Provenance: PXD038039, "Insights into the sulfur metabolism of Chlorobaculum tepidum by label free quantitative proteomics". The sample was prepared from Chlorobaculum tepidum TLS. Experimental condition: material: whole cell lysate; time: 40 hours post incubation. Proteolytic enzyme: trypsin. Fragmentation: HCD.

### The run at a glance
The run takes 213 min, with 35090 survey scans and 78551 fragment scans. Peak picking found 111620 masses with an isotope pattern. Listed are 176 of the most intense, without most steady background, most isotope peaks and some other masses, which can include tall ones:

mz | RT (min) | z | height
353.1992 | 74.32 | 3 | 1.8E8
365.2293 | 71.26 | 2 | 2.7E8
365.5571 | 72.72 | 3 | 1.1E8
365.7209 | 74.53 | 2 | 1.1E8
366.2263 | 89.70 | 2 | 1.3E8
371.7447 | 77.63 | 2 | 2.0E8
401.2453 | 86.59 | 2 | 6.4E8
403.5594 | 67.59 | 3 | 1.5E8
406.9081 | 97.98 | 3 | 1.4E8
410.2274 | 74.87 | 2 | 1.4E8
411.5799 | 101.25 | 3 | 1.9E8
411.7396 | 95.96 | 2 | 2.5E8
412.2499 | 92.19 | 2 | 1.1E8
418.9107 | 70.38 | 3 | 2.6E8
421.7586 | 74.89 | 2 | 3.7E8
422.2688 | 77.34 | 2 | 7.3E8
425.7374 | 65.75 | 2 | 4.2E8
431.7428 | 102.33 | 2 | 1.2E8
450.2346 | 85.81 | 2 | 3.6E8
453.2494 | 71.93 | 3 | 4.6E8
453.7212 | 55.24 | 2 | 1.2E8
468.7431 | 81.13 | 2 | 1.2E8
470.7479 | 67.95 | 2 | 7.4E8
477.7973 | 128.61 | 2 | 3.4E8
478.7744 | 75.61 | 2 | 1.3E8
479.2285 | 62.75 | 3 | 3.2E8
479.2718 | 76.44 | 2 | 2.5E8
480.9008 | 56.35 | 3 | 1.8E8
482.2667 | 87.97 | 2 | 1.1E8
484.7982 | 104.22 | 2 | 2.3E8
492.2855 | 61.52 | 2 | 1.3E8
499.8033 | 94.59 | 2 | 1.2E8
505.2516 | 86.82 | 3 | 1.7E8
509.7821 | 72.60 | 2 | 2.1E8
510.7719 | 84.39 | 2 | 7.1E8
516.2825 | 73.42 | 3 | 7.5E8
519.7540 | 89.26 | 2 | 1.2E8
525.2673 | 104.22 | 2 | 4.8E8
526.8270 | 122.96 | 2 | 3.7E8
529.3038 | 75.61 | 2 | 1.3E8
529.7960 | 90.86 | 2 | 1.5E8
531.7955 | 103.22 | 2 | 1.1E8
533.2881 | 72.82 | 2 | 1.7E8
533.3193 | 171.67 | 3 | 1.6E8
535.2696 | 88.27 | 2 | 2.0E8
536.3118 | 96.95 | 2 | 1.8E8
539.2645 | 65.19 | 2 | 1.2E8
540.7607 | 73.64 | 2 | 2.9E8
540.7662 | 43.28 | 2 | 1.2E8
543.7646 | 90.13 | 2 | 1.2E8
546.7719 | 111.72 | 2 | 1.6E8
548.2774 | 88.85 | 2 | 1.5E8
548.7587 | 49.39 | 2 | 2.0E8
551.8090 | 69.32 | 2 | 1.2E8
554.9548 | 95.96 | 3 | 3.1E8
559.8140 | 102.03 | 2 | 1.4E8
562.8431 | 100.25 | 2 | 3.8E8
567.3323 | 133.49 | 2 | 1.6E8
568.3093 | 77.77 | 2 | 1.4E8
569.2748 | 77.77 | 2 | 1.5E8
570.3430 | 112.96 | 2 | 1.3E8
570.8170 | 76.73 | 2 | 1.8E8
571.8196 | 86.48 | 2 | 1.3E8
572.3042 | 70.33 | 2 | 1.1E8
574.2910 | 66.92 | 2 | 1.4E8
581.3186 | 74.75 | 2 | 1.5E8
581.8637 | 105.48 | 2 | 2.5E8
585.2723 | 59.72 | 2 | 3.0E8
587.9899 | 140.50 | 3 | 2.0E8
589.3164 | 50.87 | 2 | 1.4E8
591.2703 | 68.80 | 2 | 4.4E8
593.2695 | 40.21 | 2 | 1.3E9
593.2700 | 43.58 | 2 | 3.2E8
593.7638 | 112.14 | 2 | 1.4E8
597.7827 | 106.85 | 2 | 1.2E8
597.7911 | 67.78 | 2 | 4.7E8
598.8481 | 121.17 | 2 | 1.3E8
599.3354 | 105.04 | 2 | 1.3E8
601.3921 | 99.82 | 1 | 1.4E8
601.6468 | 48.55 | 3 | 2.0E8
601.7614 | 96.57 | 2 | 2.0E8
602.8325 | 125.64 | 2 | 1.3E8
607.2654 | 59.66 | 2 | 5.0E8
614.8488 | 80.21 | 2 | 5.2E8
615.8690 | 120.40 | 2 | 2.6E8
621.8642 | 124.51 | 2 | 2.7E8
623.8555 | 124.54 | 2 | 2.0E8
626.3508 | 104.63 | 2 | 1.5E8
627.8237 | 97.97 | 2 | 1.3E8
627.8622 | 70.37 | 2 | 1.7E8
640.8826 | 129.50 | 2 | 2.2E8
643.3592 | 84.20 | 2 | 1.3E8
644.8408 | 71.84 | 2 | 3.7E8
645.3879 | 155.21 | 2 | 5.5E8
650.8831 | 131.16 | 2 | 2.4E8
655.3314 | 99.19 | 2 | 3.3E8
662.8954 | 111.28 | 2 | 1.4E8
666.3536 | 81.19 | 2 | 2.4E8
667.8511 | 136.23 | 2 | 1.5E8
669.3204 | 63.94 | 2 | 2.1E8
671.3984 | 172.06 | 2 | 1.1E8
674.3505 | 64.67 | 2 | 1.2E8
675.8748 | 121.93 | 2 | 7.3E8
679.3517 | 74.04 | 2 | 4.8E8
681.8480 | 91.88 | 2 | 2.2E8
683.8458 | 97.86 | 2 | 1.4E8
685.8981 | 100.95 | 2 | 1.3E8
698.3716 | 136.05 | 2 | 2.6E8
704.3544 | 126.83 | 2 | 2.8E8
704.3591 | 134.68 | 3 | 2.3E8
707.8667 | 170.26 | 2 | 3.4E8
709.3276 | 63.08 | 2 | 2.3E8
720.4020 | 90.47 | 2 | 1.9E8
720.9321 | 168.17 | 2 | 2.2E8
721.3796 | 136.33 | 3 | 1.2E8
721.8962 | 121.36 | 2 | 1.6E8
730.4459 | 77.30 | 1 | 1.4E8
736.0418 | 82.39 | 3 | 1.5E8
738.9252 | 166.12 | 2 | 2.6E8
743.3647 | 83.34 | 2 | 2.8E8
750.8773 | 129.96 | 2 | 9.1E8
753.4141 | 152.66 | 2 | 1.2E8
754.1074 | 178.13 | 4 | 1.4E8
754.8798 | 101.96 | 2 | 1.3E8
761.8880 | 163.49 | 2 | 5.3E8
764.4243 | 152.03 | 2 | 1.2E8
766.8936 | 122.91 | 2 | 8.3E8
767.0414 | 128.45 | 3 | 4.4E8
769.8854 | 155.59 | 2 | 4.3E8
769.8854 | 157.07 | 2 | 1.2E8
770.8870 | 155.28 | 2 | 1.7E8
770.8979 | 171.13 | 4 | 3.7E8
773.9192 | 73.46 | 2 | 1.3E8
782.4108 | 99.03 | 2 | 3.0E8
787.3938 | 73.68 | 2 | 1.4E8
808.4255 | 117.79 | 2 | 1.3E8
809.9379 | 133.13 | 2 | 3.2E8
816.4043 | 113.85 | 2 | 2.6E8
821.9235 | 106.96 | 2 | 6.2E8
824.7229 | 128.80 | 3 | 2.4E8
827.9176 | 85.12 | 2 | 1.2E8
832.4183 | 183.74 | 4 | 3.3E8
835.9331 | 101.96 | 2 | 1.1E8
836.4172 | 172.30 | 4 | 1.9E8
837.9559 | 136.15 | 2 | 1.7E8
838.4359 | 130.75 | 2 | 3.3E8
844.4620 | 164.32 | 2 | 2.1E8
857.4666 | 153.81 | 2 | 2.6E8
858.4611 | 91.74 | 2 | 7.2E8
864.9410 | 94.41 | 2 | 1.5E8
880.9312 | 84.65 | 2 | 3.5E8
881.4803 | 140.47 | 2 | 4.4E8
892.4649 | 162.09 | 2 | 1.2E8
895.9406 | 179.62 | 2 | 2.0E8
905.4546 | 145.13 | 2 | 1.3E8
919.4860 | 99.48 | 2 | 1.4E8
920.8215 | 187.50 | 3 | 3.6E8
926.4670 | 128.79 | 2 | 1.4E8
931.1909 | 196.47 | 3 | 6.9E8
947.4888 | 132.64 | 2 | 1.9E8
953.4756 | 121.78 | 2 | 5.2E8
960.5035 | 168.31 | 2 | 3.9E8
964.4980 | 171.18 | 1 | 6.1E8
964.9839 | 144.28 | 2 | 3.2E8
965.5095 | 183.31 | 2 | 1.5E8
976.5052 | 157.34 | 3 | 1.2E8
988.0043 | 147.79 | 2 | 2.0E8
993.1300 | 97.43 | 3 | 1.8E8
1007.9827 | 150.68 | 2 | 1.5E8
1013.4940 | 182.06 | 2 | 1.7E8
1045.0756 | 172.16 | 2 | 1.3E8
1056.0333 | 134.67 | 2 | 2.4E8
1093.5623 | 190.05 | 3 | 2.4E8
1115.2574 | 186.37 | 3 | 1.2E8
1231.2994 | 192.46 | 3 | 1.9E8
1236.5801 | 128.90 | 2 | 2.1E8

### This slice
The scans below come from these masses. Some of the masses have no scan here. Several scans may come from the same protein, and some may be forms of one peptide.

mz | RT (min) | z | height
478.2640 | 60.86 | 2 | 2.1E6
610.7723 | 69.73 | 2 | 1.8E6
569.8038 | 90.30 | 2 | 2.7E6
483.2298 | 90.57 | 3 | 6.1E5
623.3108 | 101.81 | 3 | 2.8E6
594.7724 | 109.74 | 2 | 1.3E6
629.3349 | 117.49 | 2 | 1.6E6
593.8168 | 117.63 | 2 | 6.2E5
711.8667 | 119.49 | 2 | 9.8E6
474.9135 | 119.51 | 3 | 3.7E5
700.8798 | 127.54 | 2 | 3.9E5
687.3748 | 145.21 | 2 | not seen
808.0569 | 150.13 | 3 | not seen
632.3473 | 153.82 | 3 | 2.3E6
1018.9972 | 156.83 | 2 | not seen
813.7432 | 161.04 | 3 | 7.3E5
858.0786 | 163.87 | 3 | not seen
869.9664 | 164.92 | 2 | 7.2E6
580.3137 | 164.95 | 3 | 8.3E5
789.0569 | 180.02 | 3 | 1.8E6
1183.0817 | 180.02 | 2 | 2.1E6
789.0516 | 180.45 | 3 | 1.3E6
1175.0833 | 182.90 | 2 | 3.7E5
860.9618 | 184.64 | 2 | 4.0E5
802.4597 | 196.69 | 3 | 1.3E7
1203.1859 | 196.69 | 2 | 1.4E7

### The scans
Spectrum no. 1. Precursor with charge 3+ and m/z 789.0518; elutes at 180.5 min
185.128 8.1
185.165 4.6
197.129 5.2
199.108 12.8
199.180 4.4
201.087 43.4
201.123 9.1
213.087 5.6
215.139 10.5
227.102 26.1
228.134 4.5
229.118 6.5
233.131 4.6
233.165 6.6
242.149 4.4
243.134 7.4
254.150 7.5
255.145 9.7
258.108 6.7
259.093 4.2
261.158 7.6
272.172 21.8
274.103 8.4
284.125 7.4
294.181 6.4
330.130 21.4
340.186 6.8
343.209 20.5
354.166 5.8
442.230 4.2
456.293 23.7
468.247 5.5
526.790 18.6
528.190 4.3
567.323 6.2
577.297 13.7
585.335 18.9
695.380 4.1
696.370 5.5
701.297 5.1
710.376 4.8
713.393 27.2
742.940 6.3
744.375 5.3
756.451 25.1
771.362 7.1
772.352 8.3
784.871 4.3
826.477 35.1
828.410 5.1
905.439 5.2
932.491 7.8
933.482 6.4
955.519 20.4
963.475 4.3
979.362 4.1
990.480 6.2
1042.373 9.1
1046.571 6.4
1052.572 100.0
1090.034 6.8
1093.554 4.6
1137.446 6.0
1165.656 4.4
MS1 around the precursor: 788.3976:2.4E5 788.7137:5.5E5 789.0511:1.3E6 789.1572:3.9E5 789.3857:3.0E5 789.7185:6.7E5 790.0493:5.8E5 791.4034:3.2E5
Peak annotations: 197.129 b2-CH4SO; 233.131 a2; 294.181 y2; 577.297 y5; 701.297 b5
Assignment: M(+15.99)LYNYIWIGGLAYDVPADFK [0.60]

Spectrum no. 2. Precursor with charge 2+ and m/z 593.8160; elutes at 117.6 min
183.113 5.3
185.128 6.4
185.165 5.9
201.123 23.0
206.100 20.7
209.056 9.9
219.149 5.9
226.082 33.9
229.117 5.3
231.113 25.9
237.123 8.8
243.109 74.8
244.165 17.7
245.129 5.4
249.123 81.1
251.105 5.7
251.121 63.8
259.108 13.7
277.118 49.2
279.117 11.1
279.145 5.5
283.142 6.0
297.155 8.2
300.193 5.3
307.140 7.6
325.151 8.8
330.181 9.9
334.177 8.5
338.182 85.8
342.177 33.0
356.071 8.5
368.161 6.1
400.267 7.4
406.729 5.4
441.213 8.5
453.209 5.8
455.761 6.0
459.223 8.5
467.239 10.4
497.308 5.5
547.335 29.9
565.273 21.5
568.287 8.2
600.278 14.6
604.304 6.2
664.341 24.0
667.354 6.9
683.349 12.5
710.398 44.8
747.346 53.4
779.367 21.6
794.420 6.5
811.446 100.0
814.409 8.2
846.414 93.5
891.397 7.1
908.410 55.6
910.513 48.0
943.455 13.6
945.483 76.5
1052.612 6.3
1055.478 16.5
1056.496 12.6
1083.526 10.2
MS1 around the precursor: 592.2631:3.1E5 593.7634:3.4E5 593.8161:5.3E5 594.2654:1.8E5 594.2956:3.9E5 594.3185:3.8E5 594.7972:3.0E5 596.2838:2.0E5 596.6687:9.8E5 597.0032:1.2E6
Peak annotations: 244.165 y2; 249.123 a2; 259.108 b2-H2O; 277.118 b2; 400.267 y3; 455.761 y7 2+; 459.223 b4-H2O; 467.239 internal YFR; 547.335 y4; 568.287 internal TYFR; 710.398 y5; 794.420 y6-NH3; 811.446 y6; 910.513 y7
Assignment: EFVTYFRPK [0.99]

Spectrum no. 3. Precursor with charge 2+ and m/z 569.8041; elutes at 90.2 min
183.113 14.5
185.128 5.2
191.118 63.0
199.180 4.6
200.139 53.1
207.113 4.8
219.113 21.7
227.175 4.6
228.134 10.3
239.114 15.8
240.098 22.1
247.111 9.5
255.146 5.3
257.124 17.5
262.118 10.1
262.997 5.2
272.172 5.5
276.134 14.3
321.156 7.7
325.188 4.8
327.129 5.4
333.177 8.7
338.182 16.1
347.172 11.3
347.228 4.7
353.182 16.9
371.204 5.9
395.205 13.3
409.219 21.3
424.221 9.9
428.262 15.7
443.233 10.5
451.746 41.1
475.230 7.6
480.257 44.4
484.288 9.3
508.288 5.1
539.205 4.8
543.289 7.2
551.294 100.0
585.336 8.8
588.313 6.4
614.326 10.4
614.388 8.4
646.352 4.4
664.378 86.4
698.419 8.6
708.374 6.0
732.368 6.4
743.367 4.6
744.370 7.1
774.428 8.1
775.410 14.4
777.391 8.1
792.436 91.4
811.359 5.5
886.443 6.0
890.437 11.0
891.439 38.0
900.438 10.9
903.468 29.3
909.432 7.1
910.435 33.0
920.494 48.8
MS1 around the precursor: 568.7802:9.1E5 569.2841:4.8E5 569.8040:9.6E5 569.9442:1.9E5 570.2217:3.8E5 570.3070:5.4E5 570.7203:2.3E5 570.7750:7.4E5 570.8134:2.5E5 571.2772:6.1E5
Peak annotations: 185.128 internal LA; 191.118 a2; 219.113 b2; 257.124 internal QQ; 276.134 internal FQ; 321.156 y2-NH3; 338.182 y2; 347.172 b3; 409.219 y3; 475.230 b4; 480.257 y4; 551.294 y5; 588.313 b5; 664.378 y6; 775.410 y7-NH3; 792.436 y7; 903.468 y8-NH3; 920.494 y8
Assignment: AFQQLAAAYR [0.99]
Probably mixed in: VM(+15.99)FEADGVPR (2+, m/z 568.77): 247.111 b2; 272.172 y2; 428.262 y4; 543.289 y5; 614.326 y6; 743.367 y7; 890.437 y8

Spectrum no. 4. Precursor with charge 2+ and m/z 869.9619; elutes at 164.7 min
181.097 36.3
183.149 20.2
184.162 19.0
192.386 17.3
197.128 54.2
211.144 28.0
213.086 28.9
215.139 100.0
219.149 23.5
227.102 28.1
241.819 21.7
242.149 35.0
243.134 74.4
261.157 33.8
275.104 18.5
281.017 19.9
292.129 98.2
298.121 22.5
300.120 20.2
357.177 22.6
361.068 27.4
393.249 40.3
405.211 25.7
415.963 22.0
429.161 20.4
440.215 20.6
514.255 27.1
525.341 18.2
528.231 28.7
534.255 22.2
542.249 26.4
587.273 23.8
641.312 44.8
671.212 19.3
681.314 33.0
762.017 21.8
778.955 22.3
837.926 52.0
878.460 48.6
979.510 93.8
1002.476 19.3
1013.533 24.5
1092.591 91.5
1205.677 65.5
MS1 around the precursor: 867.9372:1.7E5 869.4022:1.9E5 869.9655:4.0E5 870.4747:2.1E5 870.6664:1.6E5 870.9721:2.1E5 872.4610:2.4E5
Peak annotations: 215.139 a2; 243.134 b2; 357.177 internal NEI; 393.249 y3; 405.211 internal LYQ; 534.255 b4; 878.460 y7; 979.510 y8; 1092.591 y9; 1205.677 y10
Assignment: ELYQLLTENEIFVK [0.90]

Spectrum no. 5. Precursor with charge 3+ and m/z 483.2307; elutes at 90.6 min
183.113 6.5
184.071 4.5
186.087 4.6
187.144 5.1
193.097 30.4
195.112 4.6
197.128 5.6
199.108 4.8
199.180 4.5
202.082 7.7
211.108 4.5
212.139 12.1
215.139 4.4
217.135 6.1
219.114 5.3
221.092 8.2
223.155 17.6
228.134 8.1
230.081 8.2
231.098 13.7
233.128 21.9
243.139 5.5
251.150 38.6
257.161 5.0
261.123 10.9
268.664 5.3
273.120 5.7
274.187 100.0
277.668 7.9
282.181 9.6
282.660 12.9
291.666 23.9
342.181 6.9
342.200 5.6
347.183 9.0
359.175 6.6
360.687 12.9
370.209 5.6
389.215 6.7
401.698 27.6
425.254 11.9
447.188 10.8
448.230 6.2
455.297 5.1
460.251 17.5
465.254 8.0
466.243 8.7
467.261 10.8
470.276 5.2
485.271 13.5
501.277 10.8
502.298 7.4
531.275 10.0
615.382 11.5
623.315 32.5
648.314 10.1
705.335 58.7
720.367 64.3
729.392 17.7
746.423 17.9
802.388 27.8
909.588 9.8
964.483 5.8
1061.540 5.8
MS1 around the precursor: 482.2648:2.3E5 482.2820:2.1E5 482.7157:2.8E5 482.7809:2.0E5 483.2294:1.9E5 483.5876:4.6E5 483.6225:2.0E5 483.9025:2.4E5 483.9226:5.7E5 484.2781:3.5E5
Peak annotations: none
Assignment: unassigned
Seems to contain ions of: TGTKPPFPYADVR (3+, m/z 483.59): 274.187 y2; 389.215 y3; 460.251 y4; 485.271 b5; 623.315 y5; 720.367 y6; 729.392 b7; 964.483 y8; 1061.540 y9

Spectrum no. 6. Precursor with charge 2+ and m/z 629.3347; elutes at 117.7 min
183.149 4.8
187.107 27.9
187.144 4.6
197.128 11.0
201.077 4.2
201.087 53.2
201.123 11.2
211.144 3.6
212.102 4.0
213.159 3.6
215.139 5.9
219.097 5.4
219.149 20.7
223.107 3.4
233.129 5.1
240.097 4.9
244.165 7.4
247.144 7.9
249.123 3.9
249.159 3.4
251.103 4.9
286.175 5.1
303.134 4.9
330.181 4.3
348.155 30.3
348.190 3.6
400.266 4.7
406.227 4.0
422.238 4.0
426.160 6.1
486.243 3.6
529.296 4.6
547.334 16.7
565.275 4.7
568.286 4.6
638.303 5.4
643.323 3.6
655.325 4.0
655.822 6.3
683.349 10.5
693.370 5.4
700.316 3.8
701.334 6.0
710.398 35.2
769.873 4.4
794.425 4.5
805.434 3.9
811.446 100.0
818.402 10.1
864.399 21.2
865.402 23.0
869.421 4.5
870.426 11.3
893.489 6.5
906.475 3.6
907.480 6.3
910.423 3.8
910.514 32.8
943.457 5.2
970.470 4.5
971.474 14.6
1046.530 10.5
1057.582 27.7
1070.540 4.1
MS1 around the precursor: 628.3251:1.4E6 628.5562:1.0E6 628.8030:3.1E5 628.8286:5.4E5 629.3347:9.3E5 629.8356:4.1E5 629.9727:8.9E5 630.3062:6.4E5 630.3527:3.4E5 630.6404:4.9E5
Compared with scan 2, this peptide measures about 71.04 Da heavier. Shared peaks include scan 2's y2, y3, y4, y5, y6 and y7. Shifted by that mass: scan 2's b2 to 348.155 (b3 here).
Peak annotations: 201.087 b2; 201.123 internal VT; 219.149 internal FV-CO; 244.165 y2; 247.144 internal FV; 330.181 internal FVT-H2O; 348.155 b3; 348.190 internal FVT; 400.266 y3; 406.227 y6 2+; 529.296 y8 2+; 547.334 y4; 568.286 internal TYFR; 693.370 y5-NH3; 710.398 y5; 794.425 y6-NH3; 811.446 y6; 893.489 y7-NH3; 910.514 y7; 1057.582 y8
Assignment: AEFVTYFRPK [0.99]

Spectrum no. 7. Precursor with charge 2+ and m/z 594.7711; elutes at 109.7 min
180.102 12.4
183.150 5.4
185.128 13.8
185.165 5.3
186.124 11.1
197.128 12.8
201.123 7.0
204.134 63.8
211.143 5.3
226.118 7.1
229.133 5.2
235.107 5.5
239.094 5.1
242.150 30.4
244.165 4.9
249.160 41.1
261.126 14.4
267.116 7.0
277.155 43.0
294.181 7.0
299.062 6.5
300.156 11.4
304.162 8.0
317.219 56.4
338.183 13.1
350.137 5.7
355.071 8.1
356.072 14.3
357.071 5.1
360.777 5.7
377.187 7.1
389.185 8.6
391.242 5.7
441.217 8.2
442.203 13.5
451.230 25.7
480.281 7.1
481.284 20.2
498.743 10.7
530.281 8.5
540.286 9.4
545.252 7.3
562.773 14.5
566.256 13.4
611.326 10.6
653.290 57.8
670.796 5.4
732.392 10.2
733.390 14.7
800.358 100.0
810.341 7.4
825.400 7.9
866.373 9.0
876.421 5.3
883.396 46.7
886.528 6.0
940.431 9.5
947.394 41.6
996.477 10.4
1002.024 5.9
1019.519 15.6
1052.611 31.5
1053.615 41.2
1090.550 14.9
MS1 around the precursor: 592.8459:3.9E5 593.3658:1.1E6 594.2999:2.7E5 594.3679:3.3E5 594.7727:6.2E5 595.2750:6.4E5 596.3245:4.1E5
Peak annotations: 242.150 b3; 304.162 y2; 350.137 internal FSD; 389.185 b4; 451.230 y3; 562.773 p-CH4SO 2+; 566.256 y4; 653.290 y5; 800.358 y6; 883.396 y7-CH4SO; 947.394 y7; 996.477 y8-CH4SO
Assignment: GALM(+15.99)FSDFER [0.99]

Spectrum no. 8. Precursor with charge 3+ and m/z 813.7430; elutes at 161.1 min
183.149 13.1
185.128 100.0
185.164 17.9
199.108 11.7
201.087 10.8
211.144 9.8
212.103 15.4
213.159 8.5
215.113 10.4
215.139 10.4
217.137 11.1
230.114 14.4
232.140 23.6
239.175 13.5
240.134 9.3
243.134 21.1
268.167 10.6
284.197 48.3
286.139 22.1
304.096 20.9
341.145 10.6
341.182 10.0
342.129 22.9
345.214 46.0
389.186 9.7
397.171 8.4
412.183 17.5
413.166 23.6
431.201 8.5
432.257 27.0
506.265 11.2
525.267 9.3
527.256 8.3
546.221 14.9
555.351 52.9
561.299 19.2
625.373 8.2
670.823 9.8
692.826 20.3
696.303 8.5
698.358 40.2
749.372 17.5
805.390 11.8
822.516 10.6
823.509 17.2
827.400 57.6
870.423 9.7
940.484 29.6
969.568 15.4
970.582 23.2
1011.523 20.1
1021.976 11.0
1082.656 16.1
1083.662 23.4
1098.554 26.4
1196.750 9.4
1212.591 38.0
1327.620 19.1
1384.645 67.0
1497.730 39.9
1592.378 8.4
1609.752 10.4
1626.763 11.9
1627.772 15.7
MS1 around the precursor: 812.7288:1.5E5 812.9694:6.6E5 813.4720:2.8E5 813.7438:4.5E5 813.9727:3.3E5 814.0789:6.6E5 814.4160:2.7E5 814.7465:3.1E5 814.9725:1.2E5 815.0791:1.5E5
Peak annotations: 185.128 b2; 185.164 internal VL-CO; 213.159 internal VL; 215.113 y2-NH3; 215.139 internal LE-CO; 232.140 y2; 243.134 internal LE; 284.197 b3; 286.139 internal LGD; 304.096 internal GDM; 432.257 y4; 506.265 y9 2+; 561.299 y5; 692.826 y13 2+; 698.358 y6; 749.372 y14 2+; 827.400 y7; 870.423 y16 2+; 940.484 y8; 1011.523 y9; 1021.976 y19 2+; 1098.554 y10; 1212.591 y11; 1327.620 y12; 1384.645 y13; 1497.730 y14; 1609.752 y15-NH3; 1626.763 y15; 1627.772 y15 M+1
Assignment: IAVLGDMLELGDNSAIEHESIGR [0.99]

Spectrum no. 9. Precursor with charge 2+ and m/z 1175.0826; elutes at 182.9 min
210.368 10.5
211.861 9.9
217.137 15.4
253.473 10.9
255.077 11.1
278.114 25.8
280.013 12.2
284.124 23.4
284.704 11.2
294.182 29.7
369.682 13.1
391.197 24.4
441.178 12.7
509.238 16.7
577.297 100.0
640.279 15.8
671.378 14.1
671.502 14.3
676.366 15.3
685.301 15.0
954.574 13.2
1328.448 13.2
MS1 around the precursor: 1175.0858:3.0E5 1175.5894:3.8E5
Peak annotations: 217.137 a2; 278.114 internal YN; 284.124 internal PAD; 294.182 y2; 391.197 y3-H2O; 441.178 internal YNY; 577.297 y5; 676.366 y6; 685.301 b5
Assignment: MLYNYIWIGGLAYDVPADFK [0.60]

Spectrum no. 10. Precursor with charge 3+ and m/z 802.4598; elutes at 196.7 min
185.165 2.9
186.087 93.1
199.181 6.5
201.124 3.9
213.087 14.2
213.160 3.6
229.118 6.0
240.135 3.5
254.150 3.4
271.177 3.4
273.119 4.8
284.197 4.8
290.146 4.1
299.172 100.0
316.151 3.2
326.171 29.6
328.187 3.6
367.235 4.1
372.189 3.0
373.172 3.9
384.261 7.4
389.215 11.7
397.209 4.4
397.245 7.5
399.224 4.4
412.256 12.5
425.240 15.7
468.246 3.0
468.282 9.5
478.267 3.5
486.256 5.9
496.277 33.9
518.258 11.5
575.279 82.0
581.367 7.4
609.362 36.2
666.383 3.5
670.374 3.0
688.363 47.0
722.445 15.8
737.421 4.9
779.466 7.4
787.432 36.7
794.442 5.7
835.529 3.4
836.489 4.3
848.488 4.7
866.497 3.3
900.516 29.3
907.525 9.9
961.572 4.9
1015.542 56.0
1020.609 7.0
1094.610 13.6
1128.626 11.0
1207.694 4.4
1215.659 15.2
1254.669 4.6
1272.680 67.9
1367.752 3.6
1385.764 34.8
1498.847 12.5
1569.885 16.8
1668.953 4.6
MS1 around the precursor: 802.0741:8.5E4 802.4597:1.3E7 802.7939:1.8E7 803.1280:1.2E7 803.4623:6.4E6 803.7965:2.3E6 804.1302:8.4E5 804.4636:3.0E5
Peak annotations: 185.165 internal LV-CO; 186.087 b2; 201.124 internal SI; 213.087 internal PD; 213.160 internal LV; 229.118 internal DL; 271.177 a3; 273.119 y2-NH3; 284.197 internal LVA; 290.146 y2; 299.172 b3; 316.151 internal SID; 326.171 internal IPD; 328.187 internal DLV; 372.189 y3-NH3; 373.172 internal GSID; 384.261 a4; 389.215 y3; 399.224 internal DLVA; 412.256 b4; 425.240 internal PDLV; 496.277 internal PDLVA; 518.258 y4; 575.279 y5; 609.362 internal PDLVAI; 688.363 y6; 737.421 b7; 787.432 y7; 836.489 b8; 900.516 y8; 907.525 b9; 1015.542 y9; 1020.609 b10; 1128.626 y10; 1215.659 y11; 1254.669 y12-H2O; 1272.680 y12; 1367.752 y13-H2O; 1385.764 y13; 1498.847 y14; 1569.885 y15; 1668.953 y16
Assignment: GQLIPDLVAIIGSIDIVLGEVDR [0.99]

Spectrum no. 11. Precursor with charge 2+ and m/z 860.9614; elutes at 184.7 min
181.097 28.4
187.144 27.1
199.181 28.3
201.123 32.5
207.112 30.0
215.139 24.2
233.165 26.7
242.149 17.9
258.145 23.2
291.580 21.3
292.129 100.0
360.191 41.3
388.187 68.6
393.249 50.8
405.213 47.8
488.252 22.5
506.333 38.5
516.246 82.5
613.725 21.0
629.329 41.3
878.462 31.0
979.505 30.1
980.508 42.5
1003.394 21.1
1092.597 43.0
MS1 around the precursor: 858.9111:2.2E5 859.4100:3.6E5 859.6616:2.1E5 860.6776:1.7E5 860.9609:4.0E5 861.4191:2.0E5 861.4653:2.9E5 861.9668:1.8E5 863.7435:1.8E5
Against scan 4, the neutral mass is about 18.00 Da lighter. Recurring here: that scan's y3, y7, y8 and y9. Moved by the same mass: scan 4's b4 to 516.246.
Peak annotations: 187.144 internal LT-CO; 207.112 b2-H2O; 215.139 internal LT; 242.149 internal QL; 292.129 internal YQ; 360.191 a3; 388.187 b3; 393.249 y3; 405.213 internal LYQ; 488.252 a4; 506.333 y4; 516.246 b4; 629.329 b5; 878.462 y7; 979.505 y8; 1092.597 y9
Assignment: (-18.01)-ELYQLLTENEIFVK [0.75]

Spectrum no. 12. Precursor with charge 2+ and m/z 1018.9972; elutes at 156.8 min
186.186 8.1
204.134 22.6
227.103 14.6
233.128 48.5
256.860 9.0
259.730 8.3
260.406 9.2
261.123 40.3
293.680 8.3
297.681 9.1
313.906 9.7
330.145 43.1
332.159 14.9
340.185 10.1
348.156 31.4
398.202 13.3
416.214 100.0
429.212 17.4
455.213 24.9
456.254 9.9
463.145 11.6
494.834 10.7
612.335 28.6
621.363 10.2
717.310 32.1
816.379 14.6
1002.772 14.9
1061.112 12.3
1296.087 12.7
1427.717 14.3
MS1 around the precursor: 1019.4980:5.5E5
Peak annotations: 204.134 y2; 227.103 internal PE; 233.128 a2; 261.123 b2; 330.145 b3-H2O; 340.185 internal PEL; 348.156 b3; 398.202 y4-H2O; 416.214 y4; 429.212 b4-H2O; 455.213 internal PELD; 612.335 y6; 717.310 internal PELDFD; 1427.717 y13
Assignment: PYSVYPELDFDVPVPDGK [0.90]

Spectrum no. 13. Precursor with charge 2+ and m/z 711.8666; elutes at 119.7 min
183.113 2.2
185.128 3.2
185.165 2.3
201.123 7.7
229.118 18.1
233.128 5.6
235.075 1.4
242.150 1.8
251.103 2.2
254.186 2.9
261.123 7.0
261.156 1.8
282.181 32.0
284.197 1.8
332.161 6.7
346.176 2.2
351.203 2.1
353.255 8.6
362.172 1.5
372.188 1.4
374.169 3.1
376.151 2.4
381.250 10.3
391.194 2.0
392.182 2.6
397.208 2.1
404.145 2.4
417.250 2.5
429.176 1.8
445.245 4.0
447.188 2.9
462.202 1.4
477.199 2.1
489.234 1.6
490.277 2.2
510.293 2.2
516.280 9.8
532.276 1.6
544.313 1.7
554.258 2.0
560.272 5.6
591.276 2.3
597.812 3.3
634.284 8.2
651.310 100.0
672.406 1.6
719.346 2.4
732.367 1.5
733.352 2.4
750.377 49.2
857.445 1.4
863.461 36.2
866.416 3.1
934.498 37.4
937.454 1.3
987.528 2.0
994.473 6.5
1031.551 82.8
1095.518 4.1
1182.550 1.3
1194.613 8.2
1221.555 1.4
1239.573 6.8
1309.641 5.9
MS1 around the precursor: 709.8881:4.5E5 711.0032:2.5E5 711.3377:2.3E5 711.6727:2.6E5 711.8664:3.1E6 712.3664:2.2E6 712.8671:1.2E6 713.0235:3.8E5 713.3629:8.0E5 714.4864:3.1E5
Peak annotations: 185.128 internal AI; 201.123 a2; 229.118 b2; 233.128 internal YP-CO; 261.123 internal YP; 282.181 internal PAI; 284.197 internal AIV; 332.161 internal YPA; 362.172 internal PYT; 374.169 b3-H2O; 376.151 internal DYP; 381.250 internal PAIV; 391.194 y3; 392.182 b3; 445.245 internal YPAI; 447.188 internal DYPA; 477.199 internal PYTD; 489.234 b4; 516.280 y9 2+; 532.276 a5; 554.258 y4; 560.272 b5; 597.812 y10 2+; 634.284 y5-NH3; 651.310 y5; 732.367 y6-H2O; 733.352 y6-NH3; 750.377 y6; 863.461 y7; 934.498 y8; 1031.551 y9; 1194.613 y10; 1309.641 y11
Assignment: IDYPAIVPYTDR [0.99]

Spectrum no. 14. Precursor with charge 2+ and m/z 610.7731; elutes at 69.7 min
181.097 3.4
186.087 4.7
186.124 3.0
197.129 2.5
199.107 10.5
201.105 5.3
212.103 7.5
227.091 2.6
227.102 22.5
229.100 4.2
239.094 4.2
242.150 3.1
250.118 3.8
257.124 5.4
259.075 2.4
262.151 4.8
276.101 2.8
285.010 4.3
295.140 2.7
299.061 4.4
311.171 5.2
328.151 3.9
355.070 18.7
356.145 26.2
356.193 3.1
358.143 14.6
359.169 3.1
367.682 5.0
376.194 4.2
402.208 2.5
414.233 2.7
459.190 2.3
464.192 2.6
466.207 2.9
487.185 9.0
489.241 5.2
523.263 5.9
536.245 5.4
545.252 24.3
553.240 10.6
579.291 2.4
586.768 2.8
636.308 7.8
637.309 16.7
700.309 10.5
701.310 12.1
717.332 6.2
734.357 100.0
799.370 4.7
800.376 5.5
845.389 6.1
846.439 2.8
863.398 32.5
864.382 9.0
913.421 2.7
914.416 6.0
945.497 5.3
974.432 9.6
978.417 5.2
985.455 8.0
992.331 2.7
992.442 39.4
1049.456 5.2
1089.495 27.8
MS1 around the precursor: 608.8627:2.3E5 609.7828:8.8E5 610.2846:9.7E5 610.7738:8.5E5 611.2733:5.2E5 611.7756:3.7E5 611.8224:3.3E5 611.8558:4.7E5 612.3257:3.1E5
Peak annotations: 199.107 internal PE-CO; 201.105 a2; 212.103 internal PN; 227.102 internal PE; 229.100 b2; 262.151 y2; 356.145 internal PEE; 358.143 b3; 359.169 y3-NH3; 367.682 y6 2+; 376.194 y3; 459.190 a4; 487.185 b4; 523.263 y4; 536.245 y9-H2O 2+; 545.252 y9 2+; 637.309 y5; 717.332 y6-NH3; 734.357 y6; 845.389 y7-H2O; 863.398 y7; 974.432 y8-H2O; 992.442 y8; 1089.495 y9
Assignment: MPEEPNFNSR [0.99]
Probably mixed in: VAANYFSGM(+15.99)SR (2+, m/z 609.78): 242.150 b3; 356.193 b4; 466.207 y4; 553.240 y5; 700.309 y6

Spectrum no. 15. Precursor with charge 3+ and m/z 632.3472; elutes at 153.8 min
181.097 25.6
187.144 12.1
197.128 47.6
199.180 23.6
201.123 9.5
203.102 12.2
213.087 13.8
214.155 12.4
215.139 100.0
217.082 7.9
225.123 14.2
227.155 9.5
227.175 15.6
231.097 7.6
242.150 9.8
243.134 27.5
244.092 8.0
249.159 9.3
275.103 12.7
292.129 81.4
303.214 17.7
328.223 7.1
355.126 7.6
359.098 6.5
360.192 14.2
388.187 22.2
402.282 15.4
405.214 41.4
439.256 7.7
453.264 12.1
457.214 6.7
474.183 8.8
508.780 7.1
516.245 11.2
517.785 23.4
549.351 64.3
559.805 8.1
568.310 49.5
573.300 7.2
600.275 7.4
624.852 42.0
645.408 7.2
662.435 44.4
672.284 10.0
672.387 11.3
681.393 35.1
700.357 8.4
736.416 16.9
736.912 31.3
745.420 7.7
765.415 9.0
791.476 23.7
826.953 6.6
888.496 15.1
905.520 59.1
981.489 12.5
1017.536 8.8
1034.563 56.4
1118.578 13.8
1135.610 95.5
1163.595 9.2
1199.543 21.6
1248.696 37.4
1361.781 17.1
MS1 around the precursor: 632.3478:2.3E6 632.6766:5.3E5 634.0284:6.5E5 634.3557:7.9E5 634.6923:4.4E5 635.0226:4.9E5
Compared with scan 4, the neutral mass is about 156.11 Da heavier. Recurring here: scan 4's b2. Moved by the same mass: that scan's y3 to 549.351 (y4 here), y7 to 1034.563 (y8 here), y8 to 1135.610 (y9 here), y9 to 1248.696 (y10 here), y10 to 1361.781 (y11 here).
Peak annotations: 199.180 internal LL-CO; 203.102 internal TE-CO; 213.087 internal TE-H2O; 214.155 internal QL-CO; 215.139 a2; 225.123 b2-H2O; 227.175 internal LL; 231.097 internal TE; 242.150 internal QL; 243.134 b2; 244.092 internal EN; 292.129 internal YQ; 303.214 y2; 328.223 internal LLT; 388.187 b3-H2O; 402.282 y3; 405.214 internal LYQ; 453.264 y7 2+; 474.183 internal TENE; 508.780 y8-H2O 2+; 516.245 b4-H2O; 517.785 y8 2+; 549.351 y4; 568.310 y9 2+; 624.852 y10 2+; 645.408 y5-NH3; 662.435 y5; 672.387 y11-H2O 2+; 681.393 y11 2+; 736.416 y12-H2O 2+; 736.912 y12-NH3 2+; 745.420 y12 2+; 791.476 y6; 826.953 y13 2+; 888.496 y7-NH3; 905.520 y7; 1017.536 y8-NH3; 1034.563 y8; 1118.578 y9-NH3; 1135.610 y9; 1248.696 y10; 1361.781 y11
Assignment: ELYQLLTENEIFVKR [0.99]

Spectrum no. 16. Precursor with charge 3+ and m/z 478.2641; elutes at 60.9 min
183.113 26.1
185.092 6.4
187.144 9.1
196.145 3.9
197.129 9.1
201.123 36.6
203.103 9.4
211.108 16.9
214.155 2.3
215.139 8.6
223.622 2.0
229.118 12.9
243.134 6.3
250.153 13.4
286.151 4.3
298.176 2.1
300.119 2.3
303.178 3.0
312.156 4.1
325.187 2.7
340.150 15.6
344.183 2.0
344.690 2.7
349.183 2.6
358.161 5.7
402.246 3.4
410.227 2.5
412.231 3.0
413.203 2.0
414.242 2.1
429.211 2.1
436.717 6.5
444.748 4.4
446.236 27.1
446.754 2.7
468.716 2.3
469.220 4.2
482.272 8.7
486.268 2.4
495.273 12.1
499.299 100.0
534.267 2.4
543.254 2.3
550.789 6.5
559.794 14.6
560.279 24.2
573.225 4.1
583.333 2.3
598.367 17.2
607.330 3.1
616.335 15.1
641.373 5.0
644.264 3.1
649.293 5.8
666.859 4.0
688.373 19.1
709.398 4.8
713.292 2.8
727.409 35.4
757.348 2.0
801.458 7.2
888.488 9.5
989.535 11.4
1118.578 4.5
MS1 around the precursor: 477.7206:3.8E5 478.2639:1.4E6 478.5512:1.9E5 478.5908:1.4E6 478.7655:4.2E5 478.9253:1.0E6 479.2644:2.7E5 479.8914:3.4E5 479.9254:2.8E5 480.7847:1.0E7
Peak annotations: none
Assignment: none found

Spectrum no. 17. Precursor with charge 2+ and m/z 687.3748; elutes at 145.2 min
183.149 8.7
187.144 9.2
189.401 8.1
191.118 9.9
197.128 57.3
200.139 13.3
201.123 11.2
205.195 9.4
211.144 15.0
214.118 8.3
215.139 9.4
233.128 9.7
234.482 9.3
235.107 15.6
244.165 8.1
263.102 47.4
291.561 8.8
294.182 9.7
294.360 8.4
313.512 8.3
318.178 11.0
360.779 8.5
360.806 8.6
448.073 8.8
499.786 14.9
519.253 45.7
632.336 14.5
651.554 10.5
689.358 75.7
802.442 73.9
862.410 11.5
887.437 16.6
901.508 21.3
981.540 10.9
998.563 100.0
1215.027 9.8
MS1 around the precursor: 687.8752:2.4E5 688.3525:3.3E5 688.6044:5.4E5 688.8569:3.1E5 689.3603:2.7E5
Peak annotations: 183.149 internal IP-CO; 197.128 internal PV; 211.144 internal IP; 235.107 a2; 263.102 b2; 318.178 y3; 499.786 y11 2+; 519.253 y6; 632.336 y7; 689.358 y8; 802.442 y9; 901.508 y10; 981.540 y11-NH3; 998.563 y11
Assignment: FDIPVIGIGGSNGK [0.99]

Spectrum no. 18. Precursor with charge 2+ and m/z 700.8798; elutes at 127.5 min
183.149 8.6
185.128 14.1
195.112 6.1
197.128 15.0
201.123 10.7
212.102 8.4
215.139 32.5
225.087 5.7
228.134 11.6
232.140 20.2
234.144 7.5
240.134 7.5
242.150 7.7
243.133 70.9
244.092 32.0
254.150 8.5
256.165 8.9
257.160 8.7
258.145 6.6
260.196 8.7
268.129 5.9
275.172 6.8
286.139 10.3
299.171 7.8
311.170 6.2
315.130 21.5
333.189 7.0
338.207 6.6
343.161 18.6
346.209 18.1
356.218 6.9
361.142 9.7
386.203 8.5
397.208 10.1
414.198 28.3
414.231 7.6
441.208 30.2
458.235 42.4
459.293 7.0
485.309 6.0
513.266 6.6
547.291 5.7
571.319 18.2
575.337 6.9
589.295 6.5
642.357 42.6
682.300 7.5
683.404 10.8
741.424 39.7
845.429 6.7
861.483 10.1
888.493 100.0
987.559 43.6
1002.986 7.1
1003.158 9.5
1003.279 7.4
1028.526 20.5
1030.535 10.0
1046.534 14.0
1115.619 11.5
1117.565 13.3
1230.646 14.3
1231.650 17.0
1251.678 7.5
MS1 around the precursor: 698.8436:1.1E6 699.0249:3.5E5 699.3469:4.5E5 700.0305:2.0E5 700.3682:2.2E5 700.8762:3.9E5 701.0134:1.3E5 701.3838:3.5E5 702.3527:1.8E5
Peak annotations: 185.128 internal AL; 228.134 internal GAV; 244.092 internal DGA; 258.145 a3; 268.129 b3-H2O; 286.139 b3; 343.161 b4; 386.203 a5; 397.208 internal LPGE; 414.198 b5; 441.208 y4-NH3; 458.235 y4; 513.266 b6; 571.319 y5; 642.357 y6; 741.424 y7; 888.493 y8; 987.559 y9; 1115.619 y11; 1230.646 y12; 1231.650 y12 M+1
Assignment: AVDGAVFVALPGER [0.99]

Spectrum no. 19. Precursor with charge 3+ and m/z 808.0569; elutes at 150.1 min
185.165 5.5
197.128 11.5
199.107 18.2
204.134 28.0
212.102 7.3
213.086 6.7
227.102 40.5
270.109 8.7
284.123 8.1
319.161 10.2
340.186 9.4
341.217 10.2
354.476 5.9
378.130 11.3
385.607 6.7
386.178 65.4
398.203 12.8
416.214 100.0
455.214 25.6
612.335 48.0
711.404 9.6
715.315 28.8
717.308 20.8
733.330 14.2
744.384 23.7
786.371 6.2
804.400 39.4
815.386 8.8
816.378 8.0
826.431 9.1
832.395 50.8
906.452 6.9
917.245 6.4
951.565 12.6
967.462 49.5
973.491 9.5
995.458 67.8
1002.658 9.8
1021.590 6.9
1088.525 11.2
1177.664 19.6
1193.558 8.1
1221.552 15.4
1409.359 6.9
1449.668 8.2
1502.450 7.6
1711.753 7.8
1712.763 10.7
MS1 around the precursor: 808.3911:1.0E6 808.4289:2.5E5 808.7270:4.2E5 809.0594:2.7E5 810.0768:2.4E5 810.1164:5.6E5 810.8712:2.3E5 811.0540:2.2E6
Relative to scan 12, this peptide measures about 385.17 Da heavier. The peaks in common include scan 12's y2, y4 and y6. Shifted by that mass: scan 12's b3 to 733.330 (b6 here).
Peak annotations: 197.128 internal VP; 199.107 internal PE-CO; 204.134 y2; 213.086 internal DP; 227.102 internal PE; 270.109 internal PDG; 319.161 y3; 340.186 internal PEL; 378.130 internal DFD; 386.178 b3; 398.203 y4-H2O; 416.214 y4; 455.214 internal PELD; 612.335 y6; 711.404 y7; 715.315 b6-H2O; 717.308 internal PELDFD; 733.330 b6; 804.400 a7; 826.431 y8; 832.395 b7; 967.462 a8; 973.491 y9; 995.458 b8; 1088.525 y10; 1193.558 a10; 1221.552 b10; 1449.668 b12; 1711.753 b14; 1712.763 b14 M+1
Assignment: RNDPYSVYPELDFDVPVPDGK [0.99]

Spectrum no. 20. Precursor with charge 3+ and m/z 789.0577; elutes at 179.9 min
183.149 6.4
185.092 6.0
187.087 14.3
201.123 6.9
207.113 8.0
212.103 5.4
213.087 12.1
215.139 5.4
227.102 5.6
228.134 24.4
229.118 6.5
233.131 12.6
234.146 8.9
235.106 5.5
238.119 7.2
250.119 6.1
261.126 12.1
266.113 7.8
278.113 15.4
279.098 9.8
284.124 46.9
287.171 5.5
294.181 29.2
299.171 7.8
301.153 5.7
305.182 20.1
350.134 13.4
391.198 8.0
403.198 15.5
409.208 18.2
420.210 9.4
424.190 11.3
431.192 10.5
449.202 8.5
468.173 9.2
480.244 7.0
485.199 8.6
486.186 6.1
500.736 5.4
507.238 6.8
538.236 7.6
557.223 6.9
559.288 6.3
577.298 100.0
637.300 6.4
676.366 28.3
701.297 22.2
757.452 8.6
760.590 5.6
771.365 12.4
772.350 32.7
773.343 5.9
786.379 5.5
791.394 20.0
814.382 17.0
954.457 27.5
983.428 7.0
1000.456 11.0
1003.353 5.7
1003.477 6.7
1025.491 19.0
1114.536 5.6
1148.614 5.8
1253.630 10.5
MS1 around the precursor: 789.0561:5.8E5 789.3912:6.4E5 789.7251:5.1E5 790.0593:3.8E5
Peak annotations: 207.113 internal AY-CO; 228.134 internal IGG; 233.131 a2; 235.106 internal AY; 250.119 internal YN-CO; 261.126 b2; 278.113 internal YN; 279.098 internal YD; 284.124 internal PAD; 294.181 y2; 299.171 internal GGLA; 350.134 internal AYD; 391.198 y3-H2O; 409.208 y3; 424.190 b3; 431.192 internal PADF; 449.202 internal AYDV; 480.244 y4; 538.236 b4; 559.288 y5-H2O; 577.298 y5; 637.300 b5-CH4SO; 676.366 y6; 701.297 b5; 791.394 y7; 814.382 b6; 954.457 y8; 983.428 b7-NH3; 1000.456 b7; 1025.491 y9
Assignment: M(+15.99)LYNYIWIGGLAYDVPADFK [0.99]

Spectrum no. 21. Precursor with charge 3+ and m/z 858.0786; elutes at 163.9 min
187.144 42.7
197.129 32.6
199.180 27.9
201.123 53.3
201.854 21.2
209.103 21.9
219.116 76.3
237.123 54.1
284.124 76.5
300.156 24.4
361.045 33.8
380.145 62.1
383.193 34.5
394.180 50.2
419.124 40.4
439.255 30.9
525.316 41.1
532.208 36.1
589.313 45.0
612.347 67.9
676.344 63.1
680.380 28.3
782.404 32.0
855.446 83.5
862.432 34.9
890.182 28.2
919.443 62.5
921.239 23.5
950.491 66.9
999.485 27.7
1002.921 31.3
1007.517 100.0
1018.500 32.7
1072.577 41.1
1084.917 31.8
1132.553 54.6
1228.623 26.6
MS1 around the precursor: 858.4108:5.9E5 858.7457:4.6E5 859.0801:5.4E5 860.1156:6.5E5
Peak annotations: 237.123 a2; 380.145 b3; 525.316 y5-CH4SO; 589.313 y5; 612.347 y6-CH4SO; 676.344 y6; 855.446 y8-CH4SO; 862.432 y7; 919.443 y8; 1132.553 y10-CH4SO
Assignment: TYDIGIM(+15.99)PADVAINYGWSGPM(+15.99)LR [0.60]

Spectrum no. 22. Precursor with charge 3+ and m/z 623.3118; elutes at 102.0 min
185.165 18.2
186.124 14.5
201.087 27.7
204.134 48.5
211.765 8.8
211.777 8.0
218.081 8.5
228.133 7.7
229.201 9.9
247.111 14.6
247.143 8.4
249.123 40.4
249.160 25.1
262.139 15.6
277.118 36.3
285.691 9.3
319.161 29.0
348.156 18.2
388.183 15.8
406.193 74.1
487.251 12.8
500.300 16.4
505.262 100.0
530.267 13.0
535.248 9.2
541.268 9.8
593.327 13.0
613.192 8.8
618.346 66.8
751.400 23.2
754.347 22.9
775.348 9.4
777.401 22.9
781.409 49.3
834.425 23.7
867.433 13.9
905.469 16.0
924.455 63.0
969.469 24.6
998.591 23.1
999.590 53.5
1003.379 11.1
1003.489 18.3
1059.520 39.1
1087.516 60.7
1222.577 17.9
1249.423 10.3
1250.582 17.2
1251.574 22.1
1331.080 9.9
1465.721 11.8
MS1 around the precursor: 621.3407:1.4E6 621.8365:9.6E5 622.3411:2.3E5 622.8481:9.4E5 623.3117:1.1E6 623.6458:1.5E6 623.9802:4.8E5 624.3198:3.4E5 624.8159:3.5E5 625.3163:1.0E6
Peak annotations: 186.124 y2-H2O; 201.087 b2; 204.134 y2; 319.161 y3; 388.183 y4-H2O; 406.193 y4; 487.251 y5-H2O; 505.262 y5; 618.346 y6; 754.347 b7; 777.401 y14 2+; 781.409 y7; 834.425 y15 2+; 867.433 b8; 924.455 b9; 1059.520 a10; 1087.516 b10; 1222.577 a11; 1250.582 b11
Assignment: AENPRGELGYYIVSDGK [0.99]
Probably mixed in: FEAM(+15.99)SAALFDK (2+, m/z 623.29): 262.139 y2; 277.118 b2; 348.156 b3; 593.327 y5; 751.400 y7; 969.469 y9

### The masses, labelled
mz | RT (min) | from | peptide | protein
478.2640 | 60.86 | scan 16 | unknown | -
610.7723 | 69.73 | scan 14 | MPEEPNFNSR | nuoD
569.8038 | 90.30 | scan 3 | AFQQLAAAYR | murF
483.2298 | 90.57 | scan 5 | unknown | -
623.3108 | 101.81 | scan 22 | AENPRGELGYYIVSDGK | nuoD
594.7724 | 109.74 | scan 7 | GALM(+15.99)FSDFER | murF
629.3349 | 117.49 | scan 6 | AEFVTYFRPK | nuoD
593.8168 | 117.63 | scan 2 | EFVTYFRPK | nuoD
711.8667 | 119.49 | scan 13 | IDYPAIVPYTDR | nuoD
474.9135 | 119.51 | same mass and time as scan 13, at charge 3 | IDYPAIVPYTDR | nuoD
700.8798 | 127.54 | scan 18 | AVDGAVFVALPGER | murF
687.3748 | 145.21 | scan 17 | FDIPVIGIGGSNGK | murF
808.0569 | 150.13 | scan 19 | RNDPYSVYPELDFDVPVPDGK | nuoD
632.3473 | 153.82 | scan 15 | ELYQLLTENEIFVKR | nuoD
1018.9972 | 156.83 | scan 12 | PYSVYPELDFDVPVPDGK | nuoD
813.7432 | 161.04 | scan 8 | IAVLGDMLELGDNSAIEHESIGR | murF
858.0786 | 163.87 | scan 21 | TYDIGIM(+15.99)PADVAINYGWSGPM(+15.99)LR (uncertain) | nuoD, if the peptide is right
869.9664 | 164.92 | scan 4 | ELYQLLTENEIFVK | nuoD
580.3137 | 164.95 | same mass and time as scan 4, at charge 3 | ELYQLLTENEIFVK | nuoD
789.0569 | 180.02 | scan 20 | M(+15.99)LYNYIWIGGLAYDVPADFK | nuoD
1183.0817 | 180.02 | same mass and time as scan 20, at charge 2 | M(+15.99)LYNYIWIGGLAYDVPADFK | nuoD
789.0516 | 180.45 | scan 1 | M(+15.99)LYNYIWIGGLAYDVPADFK (uncertain) | nuoD, if the peptide is right
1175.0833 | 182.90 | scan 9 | MLYNYIWIGGLAYDVPADFK (uncertain) | nuoD, if the peptide is right
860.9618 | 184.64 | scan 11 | (-18.01)-ELYQLLTENEIFVK (uncertain) | nuoD, if the peptide is right
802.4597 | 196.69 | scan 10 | GQLIPDLVAIIGSIDIVLGEVDR | nuoD
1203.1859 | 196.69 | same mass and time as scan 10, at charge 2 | GQLIPDLVAIIGSIDIVLGEVDR | nuoD

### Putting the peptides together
- Scans 2, 4, 6, 10, 12, 13, 14, 15, 19, 20 and 22: 11 peptides of NADH-quinone oxidoreductase subunit D (nuoD, Q8KEC0). These scans cover residues 80-91, 175-194, 198-207, 210-224, 257-277, 309-318, 336-352 and 378-400 of its 400 residues. Scans 1, 9, 11 and 21 may belong here too.
- Scans 3, 7, 8, 17 and 18: 5 peptides of UDP-N-acetylmuramoyl-tripeptide--D-alanyl-D-alanine ligase (murF, Q8KGD0). These scans cover residues 5-14, 41-54, 102-111, 114-127 and 376-398 of its 476 residues.